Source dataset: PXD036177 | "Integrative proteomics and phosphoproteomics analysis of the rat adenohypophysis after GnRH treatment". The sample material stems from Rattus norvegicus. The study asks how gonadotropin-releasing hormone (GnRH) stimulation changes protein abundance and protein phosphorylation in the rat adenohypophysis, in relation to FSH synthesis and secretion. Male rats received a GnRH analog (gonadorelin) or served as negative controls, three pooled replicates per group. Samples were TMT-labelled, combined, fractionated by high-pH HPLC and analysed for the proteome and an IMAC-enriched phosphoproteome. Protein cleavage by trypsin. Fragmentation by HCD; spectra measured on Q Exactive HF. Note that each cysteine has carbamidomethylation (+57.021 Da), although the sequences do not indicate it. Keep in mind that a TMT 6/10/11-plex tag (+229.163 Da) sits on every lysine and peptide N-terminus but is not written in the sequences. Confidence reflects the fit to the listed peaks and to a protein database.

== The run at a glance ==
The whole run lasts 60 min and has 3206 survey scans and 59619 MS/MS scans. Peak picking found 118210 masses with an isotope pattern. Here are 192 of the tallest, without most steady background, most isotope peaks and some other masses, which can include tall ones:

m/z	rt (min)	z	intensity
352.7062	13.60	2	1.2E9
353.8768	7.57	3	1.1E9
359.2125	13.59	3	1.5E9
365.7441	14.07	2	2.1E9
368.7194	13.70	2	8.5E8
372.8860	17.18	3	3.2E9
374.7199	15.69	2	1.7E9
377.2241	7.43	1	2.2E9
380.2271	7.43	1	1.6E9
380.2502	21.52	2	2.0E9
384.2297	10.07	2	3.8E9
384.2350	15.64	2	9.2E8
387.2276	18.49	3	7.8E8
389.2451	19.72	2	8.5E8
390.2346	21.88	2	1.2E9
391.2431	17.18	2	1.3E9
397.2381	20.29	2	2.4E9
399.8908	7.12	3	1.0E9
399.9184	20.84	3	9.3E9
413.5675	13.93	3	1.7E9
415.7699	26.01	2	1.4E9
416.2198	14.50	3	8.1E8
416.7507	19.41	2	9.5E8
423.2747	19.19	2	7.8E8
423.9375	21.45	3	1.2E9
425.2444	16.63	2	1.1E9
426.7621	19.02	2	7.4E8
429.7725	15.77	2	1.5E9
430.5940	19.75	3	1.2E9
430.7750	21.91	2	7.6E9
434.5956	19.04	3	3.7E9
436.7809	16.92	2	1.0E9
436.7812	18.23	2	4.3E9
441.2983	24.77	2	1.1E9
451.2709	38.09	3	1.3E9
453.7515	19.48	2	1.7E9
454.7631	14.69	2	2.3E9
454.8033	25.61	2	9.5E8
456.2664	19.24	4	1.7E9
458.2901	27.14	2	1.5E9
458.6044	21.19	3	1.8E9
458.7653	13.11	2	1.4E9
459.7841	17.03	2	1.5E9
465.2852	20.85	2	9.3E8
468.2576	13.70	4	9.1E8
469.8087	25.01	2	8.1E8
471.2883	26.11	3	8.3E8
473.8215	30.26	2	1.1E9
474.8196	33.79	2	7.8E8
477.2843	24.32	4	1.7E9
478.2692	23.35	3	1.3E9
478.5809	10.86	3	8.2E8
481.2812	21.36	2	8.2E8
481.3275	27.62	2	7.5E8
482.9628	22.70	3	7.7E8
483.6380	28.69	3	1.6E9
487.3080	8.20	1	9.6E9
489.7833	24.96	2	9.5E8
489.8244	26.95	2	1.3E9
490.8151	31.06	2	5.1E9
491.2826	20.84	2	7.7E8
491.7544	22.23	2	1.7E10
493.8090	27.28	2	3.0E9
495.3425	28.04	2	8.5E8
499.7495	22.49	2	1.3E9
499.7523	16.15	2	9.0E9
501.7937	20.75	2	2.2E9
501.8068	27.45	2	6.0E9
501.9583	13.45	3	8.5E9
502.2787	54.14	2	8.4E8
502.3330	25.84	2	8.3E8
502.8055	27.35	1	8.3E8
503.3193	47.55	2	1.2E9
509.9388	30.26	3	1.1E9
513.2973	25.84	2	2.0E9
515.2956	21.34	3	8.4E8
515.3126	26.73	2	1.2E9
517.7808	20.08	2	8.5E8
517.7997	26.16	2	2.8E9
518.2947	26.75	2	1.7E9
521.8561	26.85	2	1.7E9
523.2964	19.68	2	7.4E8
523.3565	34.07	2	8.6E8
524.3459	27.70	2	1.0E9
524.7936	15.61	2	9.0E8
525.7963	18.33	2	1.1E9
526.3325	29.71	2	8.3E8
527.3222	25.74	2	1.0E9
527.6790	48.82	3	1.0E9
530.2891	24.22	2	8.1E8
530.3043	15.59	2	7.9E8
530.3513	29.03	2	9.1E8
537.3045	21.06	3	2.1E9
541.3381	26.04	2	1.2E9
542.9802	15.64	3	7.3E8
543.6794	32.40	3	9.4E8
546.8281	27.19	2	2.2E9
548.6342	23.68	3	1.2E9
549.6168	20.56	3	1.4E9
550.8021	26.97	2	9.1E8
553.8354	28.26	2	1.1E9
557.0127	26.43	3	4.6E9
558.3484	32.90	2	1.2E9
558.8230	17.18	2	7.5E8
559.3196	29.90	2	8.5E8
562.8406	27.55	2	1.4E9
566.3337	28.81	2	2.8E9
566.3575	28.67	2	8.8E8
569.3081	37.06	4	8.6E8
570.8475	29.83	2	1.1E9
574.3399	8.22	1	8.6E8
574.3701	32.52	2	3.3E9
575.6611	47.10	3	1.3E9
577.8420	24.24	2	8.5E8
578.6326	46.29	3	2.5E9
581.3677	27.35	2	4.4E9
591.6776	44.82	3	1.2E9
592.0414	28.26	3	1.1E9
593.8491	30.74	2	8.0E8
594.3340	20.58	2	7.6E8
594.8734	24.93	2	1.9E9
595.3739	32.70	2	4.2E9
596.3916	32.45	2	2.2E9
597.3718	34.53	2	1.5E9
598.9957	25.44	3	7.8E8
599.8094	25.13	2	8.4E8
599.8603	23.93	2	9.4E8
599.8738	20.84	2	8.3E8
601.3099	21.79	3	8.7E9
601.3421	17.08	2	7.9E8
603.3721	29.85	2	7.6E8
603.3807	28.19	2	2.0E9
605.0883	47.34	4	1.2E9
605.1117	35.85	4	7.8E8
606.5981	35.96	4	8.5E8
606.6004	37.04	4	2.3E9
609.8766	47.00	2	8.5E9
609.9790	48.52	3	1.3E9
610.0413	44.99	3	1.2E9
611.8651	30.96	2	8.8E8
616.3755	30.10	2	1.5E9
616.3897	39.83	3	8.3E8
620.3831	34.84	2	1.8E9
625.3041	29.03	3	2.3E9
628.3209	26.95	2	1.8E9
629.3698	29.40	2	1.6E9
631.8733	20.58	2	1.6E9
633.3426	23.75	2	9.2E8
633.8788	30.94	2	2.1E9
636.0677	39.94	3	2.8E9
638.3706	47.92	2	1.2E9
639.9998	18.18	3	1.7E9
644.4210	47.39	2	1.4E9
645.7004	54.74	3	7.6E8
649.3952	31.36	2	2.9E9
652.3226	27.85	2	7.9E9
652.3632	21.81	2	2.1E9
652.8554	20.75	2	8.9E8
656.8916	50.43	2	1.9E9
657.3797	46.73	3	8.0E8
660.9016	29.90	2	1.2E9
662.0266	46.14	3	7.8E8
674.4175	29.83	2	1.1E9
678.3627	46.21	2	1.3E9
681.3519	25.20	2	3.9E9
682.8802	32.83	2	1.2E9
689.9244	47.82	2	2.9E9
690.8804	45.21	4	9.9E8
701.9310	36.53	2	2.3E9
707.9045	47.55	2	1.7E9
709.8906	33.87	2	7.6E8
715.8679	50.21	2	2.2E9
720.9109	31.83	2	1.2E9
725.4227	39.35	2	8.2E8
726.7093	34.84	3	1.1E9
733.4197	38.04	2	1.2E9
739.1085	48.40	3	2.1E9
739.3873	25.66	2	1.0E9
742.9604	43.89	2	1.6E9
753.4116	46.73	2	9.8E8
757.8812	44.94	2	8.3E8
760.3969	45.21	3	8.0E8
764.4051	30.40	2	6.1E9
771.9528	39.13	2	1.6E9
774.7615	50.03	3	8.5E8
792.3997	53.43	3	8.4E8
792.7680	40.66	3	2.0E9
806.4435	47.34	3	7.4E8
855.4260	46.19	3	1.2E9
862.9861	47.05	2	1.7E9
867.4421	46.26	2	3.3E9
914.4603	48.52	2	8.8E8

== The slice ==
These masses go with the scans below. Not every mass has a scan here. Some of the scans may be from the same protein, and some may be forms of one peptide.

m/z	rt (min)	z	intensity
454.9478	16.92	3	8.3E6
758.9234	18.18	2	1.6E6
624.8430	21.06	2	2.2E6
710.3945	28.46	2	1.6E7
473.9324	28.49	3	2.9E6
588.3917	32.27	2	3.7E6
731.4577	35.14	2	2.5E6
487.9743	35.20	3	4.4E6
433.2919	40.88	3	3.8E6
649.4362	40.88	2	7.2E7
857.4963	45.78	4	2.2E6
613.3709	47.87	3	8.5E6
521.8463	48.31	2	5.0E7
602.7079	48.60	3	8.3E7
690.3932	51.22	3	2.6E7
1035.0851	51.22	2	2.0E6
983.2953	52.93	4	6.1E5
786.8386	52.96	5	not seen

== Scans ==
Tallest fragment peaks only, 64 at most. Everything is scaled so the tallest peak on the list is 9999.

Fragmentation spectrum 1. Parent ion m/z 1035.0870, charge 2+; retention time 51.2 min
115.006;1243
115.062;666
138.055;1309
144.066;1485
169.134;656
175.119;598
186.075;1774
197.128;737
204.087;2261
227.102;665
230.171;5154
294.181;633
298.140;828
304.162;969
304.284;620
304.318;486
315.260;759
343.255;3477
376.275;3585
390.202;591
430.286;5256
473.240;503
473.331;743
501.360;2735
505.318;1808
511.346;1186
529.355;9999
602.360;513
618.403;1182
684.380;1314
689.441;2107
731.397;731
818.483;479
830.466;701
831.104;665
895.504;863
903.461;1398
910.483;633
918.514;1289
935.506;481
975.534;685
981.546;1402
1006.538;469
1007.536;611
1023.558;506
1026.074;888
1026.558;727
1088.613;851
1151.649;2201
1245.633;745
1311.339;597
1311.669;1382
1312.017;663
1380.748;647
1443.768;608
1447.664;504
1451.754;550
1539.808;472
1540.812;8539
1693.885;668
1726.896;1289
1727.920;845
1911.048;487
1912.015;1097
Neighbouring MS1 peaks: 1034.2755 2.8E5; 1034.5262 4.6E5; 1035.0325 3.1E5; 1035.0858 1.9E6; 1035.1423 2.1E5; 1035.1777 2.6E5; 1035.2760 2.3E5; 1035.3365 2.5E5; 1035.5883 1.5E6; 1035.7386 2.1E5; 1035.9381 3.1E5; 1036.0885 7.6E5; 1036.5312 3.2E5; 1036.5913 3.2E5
Ions assigned:
376.275	y1+
505.318	y2+
618.403	y3+
689.441	y4+
818.483	y5+
981.546	y6+
1151.649	y8+
1443.768	y10+
1540.812	y11+
1726.896	y13+
343.255	b1+
430.286	b2+
529.355	b3+
918.514	b6+
975.534	b7+
1088.613	b8+
1451.754	b11+
1693.885	b13+
511.346	b3-H2O+
315.260	a1+
501.360	a3+
1026.074	precursor-H2O++
1026.558	precursor-NH3++
169.134	int(VP-CO)
197.128	int(VP)
230.171	tag ion
Likeliest peptide: LSVPYEGLYEALEK
P(correct): 99%
From: Neuroendocrine convertase 1 (Pcsk1, P28840)

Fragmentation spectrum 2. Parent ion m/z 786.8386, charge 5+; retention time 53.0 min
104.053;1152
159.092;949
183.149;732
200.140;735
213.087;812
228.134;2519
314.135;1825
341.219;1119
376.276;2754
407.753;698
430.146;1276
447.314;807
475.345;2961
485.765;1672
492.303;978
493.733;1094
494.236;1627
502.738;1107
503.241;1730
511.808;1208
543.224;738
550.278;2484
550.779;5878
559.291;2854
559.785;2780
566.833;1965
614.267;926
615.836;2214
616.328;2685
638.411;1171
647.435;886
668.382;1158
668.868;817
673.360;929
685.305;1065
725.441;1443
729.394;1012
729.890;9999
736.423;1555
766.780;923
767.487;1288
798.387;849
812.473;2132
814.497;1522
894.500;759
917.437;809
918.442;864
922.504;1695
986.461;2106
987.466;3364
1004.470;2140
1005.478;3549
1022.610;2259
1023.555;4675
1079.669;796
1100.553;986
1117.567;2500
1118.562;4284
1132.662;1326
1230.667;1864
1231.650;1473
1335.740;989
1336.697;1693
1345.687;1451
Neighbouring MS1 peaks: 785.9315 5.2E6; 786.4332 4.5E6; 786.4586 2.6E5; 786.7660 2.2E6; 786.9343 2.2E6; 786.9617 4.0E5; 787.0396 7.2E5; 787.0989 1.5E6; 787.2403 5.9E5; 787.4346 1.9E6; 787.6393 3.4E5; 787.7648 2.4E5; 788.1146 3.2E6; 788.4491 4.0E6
Ions assigned:
376.276	y1+
814.497	y5+
407.753	y5++
767.487	b5+
1079.669	b8+
104.053	imm(M)
Likeliest peptide: EPLVVIAQPSLETPLLPSTTEPENVMTPVQNK
P(correct): 60%
Other candidates: something unlisted (prob. 40%)
From: Copper-transporting ATPase 1 (Atp7a, P70705), if the peptide is right

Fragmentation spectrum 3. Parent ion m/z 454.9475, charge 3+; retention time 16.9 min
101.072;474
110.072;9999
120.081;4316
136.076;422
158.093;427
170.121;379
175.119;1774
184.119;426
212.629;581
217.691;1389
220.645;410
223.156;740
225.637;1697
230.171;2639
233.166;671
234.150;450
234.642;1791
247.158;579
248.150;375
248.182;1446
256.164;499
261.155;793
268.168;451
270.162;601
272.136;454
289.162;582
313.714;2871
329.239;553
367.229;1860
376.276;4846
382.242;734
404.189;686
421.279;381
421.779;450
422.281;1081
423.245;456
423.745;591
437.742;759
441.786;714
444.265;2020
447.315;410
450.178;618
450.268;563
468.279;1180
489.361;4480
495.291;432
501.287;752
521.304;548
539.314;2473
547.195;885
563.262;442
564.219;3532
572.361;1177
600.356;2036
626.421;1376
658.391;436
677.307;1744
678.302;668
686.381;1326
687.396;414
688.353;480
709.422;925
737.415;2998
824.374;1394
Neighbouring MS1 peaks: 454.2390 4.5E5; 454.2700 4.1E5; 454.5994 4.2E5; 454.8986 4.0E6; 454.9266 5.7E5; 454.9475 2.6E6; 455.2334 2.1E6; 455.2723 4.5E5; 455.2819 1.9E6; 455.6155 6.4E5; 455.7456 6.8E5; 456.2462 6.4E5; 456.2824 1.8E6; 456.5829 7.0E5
Ions assigned:
376.276	y1+
489.361	y2+
626.421	y3+
313.714	y3++
382.242	y4++
329.239	b1+
444.265	b2+
501.287	b3+
600.356	b4+
737.415	b5+
437.742	b6++
572.361	a4+
709.422	a5+
110.072	imm(H)
230.171	tag ion
Likeliest peptide: VN(+0.98)GVHHIK
P(correct): 99%
From: Copper-transporting ATPase 1 (Atp7a, P70705)

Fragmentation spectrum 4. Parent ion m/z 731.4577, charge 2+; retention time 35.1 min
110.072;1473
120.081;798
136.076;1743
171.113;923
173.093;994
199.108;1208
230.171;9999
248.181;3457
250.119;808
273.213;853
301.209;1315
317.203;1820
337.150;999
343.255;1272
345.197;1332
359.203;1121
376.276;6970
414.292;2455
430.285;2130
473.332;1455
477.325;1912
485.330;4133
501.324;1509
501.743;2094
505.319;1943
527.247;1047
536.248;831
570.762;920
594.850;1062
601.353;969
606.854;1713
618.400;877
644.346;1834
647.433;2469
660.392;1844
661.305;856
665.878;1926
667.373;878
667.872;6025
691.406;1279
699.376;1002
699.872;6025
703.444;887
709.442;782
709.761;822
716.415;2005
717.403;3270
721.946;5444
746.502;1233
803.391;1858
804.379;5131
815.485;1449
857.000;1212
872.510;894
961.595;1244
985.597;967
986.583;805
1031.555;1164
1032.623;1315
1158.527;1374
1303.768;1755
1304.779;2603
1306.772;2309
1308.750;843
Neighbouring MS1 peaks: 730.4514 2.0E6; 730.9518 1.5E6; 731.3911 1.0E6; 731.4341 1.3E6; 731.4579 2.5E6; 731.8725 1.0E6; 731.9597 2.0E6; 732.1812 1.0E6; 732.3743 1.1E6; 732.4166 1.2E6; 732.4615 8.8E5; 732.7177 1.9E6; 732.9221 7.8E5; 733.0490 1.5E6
Ions assigned:
376.276	y1+
477.325	y2+
647.433	y4+
746.502	y5+
961.595	y7+
1032.623	y8+
317.203	b1+
430.285	b2+
501.324	b3+
716.415	b5+
815.485	b6+
872.510	b7+
985.597	b8+
699.376	b5-NH3+
473.332	a3+
230.171	tag ion
Likeliest peptide: SIASQVGITK
P(correct): 99%
From: Copper-transporting ATPase 1 (Atp7a, P70705)

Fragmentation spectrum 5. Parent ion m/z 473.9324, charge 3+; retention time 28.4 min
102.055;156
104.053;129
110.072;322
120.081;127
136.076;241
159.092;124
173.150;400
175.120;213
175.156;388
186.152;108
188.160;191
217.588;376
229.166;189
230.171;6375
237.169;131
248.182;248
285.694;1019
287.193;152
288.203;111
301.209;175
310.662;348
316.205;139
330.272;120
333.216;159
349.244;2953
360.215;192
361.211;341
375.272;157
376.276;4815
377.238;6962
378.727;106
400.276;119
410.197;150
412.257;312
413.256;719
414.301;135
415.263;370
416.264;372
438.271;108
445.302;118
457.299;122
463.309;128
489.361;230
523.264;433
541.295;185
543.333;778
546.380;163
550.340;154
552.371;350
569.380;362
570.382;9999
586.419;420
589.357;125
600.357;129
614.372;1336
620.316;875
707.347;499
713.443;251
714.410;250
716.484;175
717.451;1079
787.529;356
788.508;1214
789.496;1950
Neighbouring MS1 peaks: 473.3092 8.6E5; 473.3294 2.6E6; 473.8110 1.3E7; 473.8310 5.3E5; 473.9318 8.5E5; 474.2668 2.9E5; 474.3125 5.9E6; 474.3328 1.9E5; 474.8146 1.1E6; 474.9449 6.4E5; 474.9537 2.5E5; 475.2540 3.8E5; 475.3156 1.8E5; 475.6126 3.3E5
Ions assigned:
175.120	y1+
523.264	y4+
620.316	y5+
310.662	y5++
707.347	y6+
301.209	b1+
543.333	b3+
614.372	b4+
713.443	b5+
102.055	imm(E)
136.076	imm(Y)
230.171	tag ion
Likeliest peptide: AIEAVSPGQYR
P(correct): 90%
From: Copper-transporting ATPase 1 (Atp7a, P70705)

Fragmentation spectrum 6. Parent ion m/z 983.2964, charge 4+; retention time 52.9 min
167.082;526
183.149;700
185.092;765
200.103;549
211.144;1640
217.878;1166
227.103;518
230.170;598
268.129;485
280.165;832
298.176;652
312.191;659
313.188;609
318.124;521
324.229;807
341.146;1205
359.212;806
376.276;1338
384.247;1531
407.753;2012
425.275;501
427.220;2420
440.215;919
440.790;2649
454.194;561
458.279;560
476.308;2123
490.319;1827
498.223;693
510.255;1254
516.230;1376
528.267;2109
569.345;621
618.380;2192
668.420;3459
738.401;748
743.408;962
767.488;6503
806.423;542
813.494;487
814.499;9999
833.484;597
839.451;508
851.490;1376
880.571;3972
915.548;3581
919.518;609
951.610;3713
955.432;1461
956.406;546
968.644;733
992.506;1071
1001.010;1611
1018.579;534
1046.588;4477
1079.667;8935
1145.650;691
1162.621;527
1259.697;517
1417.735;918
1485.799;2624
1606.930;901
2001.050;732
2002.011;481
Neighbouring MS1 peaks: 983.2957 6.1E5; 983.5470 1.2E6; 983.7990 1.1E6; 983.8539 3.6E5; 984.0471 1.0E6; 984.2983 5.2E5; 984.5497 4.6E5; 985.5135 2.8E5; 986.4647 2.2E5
Ions assigned:
376.276	y1+
490.319	y2+
618.380	y3+
814.499	y5+
407.753	y5++
915.548	y6+
458.279	y6++
1046.588	y7+
1145.650	y8+
1259.697	y9+
1485.799	y11+
743.408	y11++
1001.010	y16++
1162.621	y19++
359.212	b1+
569.345	b3+
668.420	b4+
767.488	b5+
880.571	b6+
951.610	b7+
1079.667	b8+
1606.930	b13+
992.506	y16-NH3++
1417.735	y24-NH3++
167.082	int(PS-H2O)
183.149	int(PL-CO)
185.092	int(PS)
200.103	int(AQ)
211.144	int(PL)
227.103	int(EP)
280.165	int(PSL-H2O)
298.176	int(PSL)
312.191	int(TPL)
313.188	int(IAQ)
324.229	int(PLL)
341.146	int(PEN)
425.275	int(TPLL)
427.220	int(PSLE)
440.215	int(PENV)
516.230	int(PSTTE)
528.267	int(PSLET)
230.170	tag ion
Likeliest peptide: EPLVVIAQPSLETPLLPSTTEPENVMTPVQNK
P(correct): 99%
From: Copper-transporting ATPase 1 (Atp7a, P70705)

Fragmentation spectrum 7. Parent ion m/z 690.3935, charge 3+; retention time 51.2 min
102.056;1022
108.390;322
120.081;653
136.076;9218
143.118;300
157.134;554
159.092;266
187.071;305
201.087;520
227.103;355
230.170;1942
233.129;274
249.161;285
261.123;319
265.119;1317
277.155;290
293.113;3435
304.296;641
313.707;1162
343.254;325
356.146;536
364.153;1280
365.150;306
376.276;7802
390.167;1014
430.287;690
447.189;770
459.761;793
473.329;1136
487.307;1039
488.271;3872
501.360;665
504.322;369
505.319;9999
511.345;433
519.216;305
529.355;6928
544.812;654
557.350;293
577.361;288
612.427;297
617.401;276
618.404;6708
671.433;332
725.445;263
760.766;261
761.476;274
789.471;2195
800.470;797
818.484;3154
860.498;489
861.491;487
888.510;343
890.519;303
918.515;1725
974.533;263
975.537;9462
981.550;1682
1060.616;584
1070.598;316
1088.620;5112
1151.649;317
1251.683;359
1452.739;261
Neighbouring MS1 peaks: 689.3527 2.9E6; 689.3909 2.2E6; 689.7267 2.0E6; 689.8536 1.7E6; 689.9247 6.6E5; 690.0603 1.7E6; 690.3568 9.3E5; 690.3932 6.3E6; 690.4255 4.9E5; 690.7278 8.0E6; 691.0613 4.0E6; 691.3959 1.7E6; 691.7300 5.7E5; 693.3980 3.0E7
The same neutral mass as scan 1, in a different charge state and at about the same time. Shared peaks include scan 1's b7+, b8+, y1+, y2+, y3+, y5+, y6+ and y8+.
Ions assigned:
376.276	y1+
505.319	y2+
618.404	y3+
818.484	y5+
981.550	y6+
1151.649	y8+
343.254	b1+
430.287	b2+
529.355	b3+
789.471	b5+
918.515	b6+
975.537	b7+
1088.620	b8+
1251.683	b9+
487.307	y2-H2O+
671.433	y4-H2O+
800.470	y5-H2O+
511.345	b3-H2O+
501.360	a3+
761.476	a5+
890.519	a6+
187.071	int(EG)
201.087	int(EA)
233.129	int(PY-CO)
249.161	int(LY-CO)
261.123	int(PY)
265.119	int(YE-CO)
277.155	int(LY)
293.113	int(YE)
364.153	int(YEA)
390.167	int(PYE)
447.189	int(PYEG)
102.056	imm(E)
136.076	imm(Y)
230.170	tag ion
Likeliest peptide: LSVPYEGLYEALEK
P(correct): 99%
From: Neuroendocrine convertase 1 (Pcsk1, P28840)

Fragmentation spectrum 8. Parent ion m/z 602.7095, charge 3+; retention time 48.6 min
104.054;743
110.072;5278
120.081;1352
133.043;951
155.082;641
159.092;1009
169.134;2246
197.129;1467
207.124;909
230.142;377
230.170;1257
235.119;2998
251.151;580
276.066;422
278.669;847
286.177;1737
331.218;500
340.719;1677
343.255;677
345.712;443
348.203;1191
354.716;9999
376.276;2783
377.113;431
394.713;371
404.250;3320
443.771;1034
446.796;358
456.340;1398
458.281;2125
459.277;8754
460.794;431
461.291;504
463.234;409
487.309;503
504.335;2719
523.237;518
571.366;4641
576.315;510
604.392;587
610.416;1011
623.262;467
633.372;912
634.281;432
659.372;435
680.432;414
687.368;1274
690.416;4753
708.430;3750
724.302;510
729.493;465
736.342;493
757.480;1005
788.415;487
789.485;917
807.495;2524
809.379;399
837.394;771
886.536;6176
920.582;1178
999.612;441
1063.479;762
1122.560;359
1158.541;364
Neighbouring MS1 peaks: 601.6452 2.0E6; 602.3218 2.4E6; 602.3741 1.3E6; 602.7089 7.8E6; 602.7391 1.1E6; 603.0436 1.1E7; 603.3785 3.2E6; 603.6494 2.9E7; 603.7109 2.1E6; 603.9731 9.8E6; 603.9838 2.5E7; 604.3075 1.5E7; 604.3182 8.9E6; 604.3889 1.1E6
Ions assigned:
376.276	y1+
504.335	y2+
690.416	y3+
345.712	y3++
789.485	y4+
886.536	y5+
443.771	y5++
999.612	y6+
343.255	b1+
458.281	b2+
571.366	b3+
708.430	b4+
354.716	b4++
807.495	b5+
404.250	b5++
920.582	b6+
460.794	b6++
487.309	y2-NH3+
680.432	a4+
169.134	int(PV-CO)
197.129	int(PV)
251.151	int(LH)
110.072	imm(H)
159.092	imm(W)
230.170	tag ion
461.291	b6++ 13C
Likeliest peptide: LDLHVIPVWQK
P(correct): 99%
From: Neuroendocrine convertase 1 (Pcsk1, P28840)

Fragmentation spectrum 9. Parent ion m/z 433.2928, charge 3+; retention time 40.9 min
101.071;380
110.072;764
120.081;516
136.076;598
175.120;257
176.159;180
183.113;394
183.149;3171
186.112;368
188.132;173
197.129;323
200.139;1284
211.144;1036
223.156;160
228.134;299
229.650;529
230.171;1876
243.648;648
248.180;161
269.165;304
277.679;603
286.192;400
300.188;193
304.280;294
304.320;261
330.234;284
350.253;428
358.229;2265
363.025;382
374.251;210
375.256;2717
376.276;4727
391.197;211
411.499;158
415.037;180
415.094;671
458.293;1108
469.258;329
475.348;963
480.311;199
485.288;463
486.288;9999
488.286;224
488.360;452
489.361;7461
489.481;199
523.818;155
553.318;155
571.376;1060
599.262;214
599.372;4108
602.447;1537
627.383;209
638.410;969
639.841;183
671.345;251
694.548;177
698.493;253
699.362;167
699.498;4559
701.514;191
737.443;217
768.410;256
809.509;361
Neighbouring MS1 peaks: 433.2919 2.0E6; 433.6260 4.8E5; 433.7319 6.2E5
Ions assigned:
376.276	y1+
489.361	y2+
602.447	y3+
699.498	y4+
350.253	y4++
358.229	b1+
486.288	b2+
599.372	b3+
809.509	b5+
469.258	b2-NH3+
330.234	a1+
458.293	a2+
571.376	a3+
183.149	int(IP-CO)
211.144	int(IP)
101.071	imm(Q)
230.171	tag ion
Likeliest peptide: QQIPILK
P(correct): 99%
From: Omega-amidase NIT2 (Nit2, Q497B0)

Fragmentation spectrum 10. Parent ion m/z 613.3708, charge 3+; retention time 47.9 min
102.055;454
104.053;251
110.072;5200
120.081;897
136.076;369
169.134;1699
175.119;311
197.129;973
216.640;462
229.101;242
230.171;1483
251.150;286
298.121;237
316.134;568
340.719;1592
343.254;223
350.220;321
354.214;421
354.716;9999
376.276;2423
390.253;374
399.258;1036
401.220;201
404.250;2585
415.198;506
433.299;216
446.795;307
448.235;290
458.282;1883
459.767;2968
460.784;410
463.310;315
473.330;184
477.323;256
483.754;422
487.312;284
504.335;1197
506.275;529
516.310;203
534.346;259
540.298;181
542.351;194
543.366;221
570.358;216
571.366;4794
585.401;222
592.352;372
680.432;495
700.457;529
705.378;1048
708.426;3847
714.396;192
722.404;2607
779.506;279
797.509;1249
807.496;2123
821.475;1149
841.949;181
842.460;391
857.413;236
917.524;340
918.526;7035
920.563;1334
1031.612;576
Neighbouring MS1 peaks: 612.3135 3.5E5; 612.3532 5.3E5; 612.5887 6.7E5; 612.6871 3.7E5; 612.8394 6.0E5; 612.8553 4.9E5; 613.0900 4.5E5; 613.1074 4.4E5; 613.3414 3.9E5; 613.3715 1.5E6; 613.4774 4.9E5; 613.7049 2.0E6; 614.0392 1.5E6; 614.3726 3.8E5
Relative to scan 8, the neutral mass is about 31.98 Da heavier. Shared peaks include scan 8's b2+, b3+, b4+, b4++, b5+, b5++, y1+ and y2+. Moved by the same mass, divided by the ion's charge: scan 8's y3+ to 722.404, y4+ to 821.475, y5+ to 918.526, y5++ to 459.767, y6+ to 1031.612.
Ions assigned:
376.276	y1+
504.335	y2+
722.404	y3+
821.475	y4+
918.526	y5+
459.767	y5++
1031.612	y6+
516.310	y6++
343.254	b1+
458.282	b2+
571.366	b3+
708.426	b4+
354.716	b4++
807.496	b5+
404.250	b5++
487.312	y2-NH3+
705.378	y3-NH3+
543.366	a3+
680.432	a4+
169.134	int(PV-CO)
197.129	int(PV)
251.150	int(LH)
350.220	int(LHV)
415.198	int(PVW(+31.99))
110.072	imm(H)
230.171	tag ion
Likeliest peptide: LDLHVIPVW(+31.99)QK
P(correct): 90%
From: Neuroendocrine convertase 1 (Pcsk1, P28840)

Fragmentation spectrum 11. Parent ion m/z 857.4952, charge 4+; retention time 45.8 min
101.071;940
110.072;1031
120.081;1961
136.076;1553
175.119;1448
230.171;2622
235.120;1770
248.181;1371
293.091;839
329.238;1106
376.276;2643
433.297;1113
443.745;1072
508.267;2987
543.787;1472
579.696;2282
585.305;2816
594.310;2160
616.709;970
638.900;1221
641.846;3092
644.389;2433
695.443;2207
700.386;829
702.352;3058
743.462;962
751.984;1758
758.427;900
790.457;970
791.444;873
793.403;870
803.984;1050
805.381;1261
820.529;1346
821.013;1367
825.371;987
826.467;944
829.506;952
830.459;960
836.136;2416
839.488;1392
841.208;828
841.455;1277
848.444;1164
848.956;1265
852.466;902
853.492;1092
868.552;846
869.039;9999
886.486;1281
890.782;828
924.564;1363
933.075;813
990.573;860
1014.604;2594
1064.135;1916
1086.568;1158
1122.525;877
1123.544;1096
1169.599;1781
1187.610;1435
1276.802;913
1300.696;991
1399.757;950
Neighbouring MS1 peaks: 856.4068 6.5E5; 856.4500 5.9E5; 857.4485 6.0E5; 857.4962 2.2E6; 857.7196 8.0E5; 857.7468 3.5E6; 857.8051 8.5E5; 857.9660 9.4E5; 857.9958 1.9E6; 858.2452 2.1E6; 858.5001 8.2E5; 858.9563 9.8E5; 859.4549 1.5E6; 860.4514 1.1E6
Ions assigned:
376.276	y1+
1276.802	y7+
638.900	y7++
695.443	y8++
751.984	y9++
869.039	y11++
579.696	y11+++
933.075	y12++
1014.604	y13++
1064.135	y14++
329.238	b1+
644.389	b4+
758.427	b5+
886.486	b6+
1086.568	b8+
1187.610	b9+
1300.696	b10+
1399.757	b11+
743.462	y9-NH3++
924.564	y12-NH3++
1169.599	b9-H2O+
235.120	int(PH)
101.071	imm(Q)
110.072	imm(H)
136.076	imm(Y)
230.171	tag ion
Likeliest peptide: VSLDNQEATIVYQPHLITAEEIKK
P(correct): 99%
From: Copper-transporting ATPase 1 (Atp7a, P70705)

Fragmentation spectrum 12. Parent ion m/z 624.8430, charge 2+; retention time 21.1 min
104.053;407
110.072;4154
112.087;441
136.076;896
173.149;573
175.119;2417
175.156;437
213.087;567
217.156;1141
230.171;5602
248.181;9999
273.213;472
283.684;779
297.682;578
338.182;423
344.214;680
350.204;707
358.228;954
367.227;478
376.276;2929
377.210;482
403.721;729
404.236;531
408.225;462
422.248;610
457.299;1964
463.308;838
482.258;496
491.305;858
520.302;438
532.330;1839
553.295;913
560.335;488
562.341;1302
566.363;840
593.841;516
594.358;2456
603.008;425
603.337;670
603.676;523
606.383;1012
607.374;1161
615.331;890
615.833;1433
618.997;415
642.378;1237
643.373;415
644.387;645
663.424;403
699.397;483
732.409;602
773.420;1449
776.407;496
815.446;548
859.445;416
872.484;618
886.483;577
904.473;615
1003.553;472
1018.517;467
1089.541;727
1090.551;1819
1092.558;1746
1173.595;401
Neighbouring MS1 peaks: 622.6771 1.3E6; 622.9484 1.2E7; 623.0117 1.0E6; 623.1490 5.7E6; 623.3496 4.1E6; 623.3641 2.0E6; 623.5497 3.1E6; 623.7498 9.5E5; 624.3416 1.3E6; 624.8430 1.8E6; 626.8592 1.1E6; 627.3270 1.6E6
Ions assigned:
175.119	y1+
776.407	y7+
904.473	y9+
344.214	b1+
642.378	b5+
773.420	b6+
872.484	b7+
615.331	precursor-H2O++
615.833	precursor-NH3++
104.053	imm(M)
112.087	imm(R-NH3)
230.171	tag ion
Likeliest peptide: NGAGLMVNSR at M+1
P(correct): 80%
Other candidates: something unlisted (prob. 20%)
From: Neuroendocrine convertase 1 (Pcsk1, P28840), if the peptide is right

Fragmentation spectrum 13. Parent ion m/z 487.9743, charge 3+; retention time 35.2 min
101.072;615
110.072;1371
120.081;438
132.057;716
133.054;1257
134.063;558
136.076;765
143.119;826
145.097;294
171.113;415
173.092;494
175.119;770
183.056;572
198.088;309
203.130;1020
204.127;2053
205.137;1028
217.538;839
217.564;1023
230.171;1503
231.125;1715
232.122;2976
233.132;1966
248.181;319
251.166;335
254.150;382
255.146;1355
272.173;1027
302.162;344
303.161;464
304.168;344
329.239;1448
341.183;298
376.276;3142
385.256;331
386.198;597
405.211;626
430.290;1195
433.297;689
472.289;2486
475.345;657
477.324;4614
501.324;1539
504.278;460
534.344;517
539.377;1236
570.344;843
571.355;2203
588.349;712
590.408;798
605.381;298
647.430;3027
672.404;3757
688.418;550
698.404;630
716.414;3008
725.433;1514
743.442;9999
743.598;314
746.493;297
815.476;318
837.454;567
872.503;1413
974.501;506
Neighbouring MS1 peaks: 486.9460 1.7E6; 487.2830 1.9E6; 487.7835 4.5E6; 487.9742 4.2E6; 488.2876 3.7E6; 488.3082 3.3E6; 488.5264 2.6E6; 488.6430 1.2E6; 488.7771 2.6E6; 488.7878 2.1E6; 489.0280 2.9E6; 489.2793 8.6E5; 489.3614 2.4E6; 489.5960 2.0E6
Same neutral mass as scan 4, in a different charge state and at about the same time. The peaks in common include scan 4's b3+, b5+, b6+, b7+, y1+, y2+, y4+ and y5+.
Ions assigned:
376.276	y1+
477.324	y2+
590.408	y3+
647.430	y4+
746.493	y5+
430.290	b2+
501.324	b3+
716.414	b5+
815.476	b6+
872.503	b7+
472.289	y7-H2O++
570.344	b4-H2O+
698.404	b5-H2O+
688.418	a5+
101.072	imm(Q)
230.171	tag ion
Likeliest peptide: SIASQVGITK
P(correct): 99%
From: Copper-transporting ATPase 1 (Atp7a, P70705)
Apparently also in the isolation window: VPLVAMHHAYVVTER, 4+, precursor 488.53. Ions: y1+ 175.119, y3+ 405.211, y4+ 504.278, b3+ 539.377, y8+ 974.501

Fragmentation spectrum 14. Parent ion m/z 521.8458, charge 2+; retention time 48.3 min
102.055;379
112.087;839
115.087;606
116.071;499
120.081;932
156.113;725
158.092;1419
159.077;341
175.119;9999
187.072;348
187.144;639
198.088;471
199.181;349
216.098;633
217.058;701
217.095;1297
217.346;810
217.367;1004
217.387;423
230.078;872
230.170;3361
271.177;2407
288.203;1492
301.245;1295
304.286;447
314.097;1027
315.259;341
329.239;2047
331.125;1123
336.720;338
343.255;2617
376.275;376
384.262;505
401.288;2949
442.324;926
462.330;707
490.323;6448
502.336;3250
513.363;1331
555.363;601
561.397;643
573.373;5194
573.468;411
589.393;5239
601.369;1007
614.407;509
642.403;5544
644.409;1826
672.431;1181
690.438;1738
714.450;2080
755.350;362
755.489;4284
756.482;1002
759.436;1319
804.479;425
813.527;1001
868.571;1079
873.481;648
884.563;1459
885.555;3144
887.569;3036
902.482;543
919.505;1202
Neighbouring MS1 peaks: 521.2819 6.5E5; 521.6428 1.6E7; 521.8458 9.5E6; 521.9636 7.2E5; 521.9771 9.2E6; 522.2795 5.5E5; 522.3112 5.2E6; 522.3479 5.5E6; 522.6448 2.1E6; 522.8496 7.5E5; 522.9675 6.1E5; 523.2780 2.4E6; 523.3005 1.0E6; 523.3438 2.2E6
Ions assigned:
175.119	y1+
288.203	y2+
401.288	y3+
601.369	y5+
714.450	y6+
329.239	b1+
442.324	b2+
513.363	b3+
642.403	b4+
755.489	b5+
868.571	b6+
158.092	y1-NH3+
271.177	y2-NH3+
384.262	y3-NH3+
301.245	a1+
614.407	a4+
102.055	imm(E)
112.087	imm(R-NH3)
230.170	tag ion
Likeliest peptide: VIAELIR
P(correct): 45%
Other candidates: VIAEILR (prob. 45%)
From: Copper-transporting ATPase 1 (Atp7a, P70705)

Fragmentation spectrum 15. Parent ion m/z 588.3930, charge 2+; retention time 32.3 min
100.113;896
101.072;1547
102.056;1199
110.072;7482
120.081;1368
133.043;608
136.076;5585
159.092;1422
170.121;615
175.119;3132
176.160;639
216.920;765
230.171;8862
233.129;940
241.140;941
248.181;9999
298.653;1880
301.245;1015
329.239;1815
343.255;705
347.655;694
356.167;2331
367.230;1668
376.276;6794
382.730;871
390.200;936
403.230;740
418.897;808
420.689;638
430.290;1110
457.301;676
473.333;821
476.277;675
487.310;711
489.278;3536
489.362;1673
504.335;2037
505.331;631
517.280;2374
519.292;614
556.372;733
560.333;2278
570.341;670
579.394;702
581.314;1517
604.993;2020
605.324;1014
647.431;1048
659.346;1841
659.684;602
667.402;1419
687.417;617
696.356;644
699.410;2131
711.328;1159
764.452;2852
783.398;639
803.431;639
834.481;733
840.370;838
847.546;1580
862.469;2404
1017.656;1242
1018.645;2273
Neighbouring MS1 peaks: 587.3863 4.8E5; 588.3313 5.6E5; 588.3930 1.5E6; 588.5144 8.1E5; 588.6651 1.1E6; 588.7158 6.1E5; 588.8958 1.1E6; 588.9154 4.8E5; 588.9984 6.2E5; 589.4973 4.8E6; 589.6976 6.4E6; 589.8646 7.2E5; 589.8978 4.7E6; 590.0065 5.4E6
Ions assigned:
376.276	y1+
489.362	y2+
647.431	y4+
847.546	y6+
329.239	b1+
430.290	b2+
687.417	b5+
301.245	a1+
579.394	precursor-H2O++
230.171	tag ion
Likeliest peptide: VTVGTIK
P(correct): 60%
Other candidates: something unlisted (prob. 40%)
From: Polycomb group RING finger protein 5 (Pcgf5, A0A8I6ASY1), if the peptide is right

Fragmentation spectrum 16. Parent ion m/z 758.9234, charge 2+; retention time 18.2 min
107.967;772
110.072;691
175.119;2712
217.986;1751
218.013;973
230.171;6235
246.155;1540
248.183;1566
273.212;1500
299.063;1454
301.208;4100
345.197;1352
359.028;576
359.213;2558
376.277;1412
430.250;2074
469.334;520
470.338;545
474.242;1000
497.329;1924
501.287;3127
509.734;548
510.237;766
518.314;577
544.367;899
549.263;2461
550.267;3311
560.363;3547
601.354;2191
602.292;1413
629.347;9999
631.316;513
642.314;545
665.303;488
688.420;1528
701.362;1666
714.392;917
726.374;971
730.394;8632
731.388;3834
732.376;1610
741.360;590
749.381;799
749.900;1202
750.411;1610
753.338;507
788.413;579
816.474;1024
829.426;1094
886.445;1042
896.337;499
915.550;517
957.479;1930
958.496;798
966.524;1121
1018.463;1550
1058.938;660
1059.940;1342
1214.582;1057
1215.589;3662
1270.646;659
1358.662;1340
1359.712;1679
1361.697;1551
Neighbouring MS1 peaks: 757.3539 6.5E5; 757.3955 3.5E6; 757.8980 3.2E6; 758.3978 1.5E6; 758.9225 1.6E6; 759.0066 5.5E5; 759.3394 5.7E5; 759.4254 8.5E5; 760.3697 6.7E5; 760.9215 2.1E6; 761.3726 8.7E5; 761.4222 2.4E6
Ions assigned:
376.277	y1+
560.363	y3+
688.420	y5+
816.474	y6+
915.550	y7+
345.197	b1+
474.242	b2+
602.292	b3+
701.362	b4+
829.426	b5+
886.445	b6+
957.479	b7+
750.411	precursor-NH3++
230.171	tag ion
Likeliest peptide: DEQVQGAPSK
P(correct): 99%
From: Neuroendocrine convertase 1 (Pcsk1, P28840)

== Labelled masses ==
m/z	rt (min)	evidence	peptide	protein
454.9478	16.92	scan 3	VN(+0.98)GVHHIK	Atp7a
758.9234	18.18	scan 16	DEQVQGAPSK	Pcsk1
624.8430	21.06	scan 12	NGAGLMVNSR at M+1 (uncertain)	Pcsk1, if the peptide is right
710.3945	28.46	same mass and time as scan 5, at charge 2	AIEAVSPGQYR	Atp7a
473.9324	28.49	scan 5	AIEAVSPGQYR	Atp7a
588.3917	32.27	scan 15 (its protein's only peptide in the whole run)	VTVGTIK (uncertain)	Pcgf5, if the peptide is right (rests on one peptide)
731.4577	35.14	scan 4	SIASQVGITK	Atp7a
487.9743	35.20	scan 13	SIASQVGITK	Atp7a
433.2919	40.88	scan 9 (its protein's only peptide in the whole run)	QQIPILK	Nit2 (rests on one peptide)
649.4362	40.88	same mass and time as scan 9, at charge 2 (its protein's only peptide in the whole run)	QQIPILK	Nit2 (rests on one peptide)
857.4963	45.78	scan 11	VSLDNQEATIVYQPHLITAEEIKK	Atp7a
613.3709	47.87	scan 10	LDLHVIPVW(+31.99)QK	Pcsk1
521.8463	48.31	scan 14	VIAELIR (I or L uncertain)	Atp7a
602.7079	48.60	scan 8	LDLHVIPVWQK	Pcsk1
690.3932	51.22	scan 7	LSVPYEGLYEALEK	Pcsk1
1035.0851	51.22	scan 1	LSVPYEGLYEALEK	Pcsk1
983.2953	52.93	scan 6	EPLVVIAQPSLETPLLPSTTEPENVMTPVQNK	Atp7a
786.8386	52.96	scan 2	EPLVVIAQPSLETPLLPSTTEPENVMTPVQNK (uncertain)	Atp7a, if the peptide is right

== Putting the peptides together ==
- Scans 1, 7, 8, 10 and 16: 3 peptides of Neuroendocrine convertase 1 (Pcsk1, P28840). These scans cover residues 144-154, 656-665 and 692-705 of its 752 residues. Scan 12 may belong here too.
- Scans 3, 4, 5, 6, 11, 13 and 14: 6 peptides of Copper-transporting ATPase 1 (Atp7a, P70705). These scans cover residues 33-40, 204-227, 334-344, 450-481, 533-539 and 1255-1264 of its 1492 residues. Scan 2 may belong here too.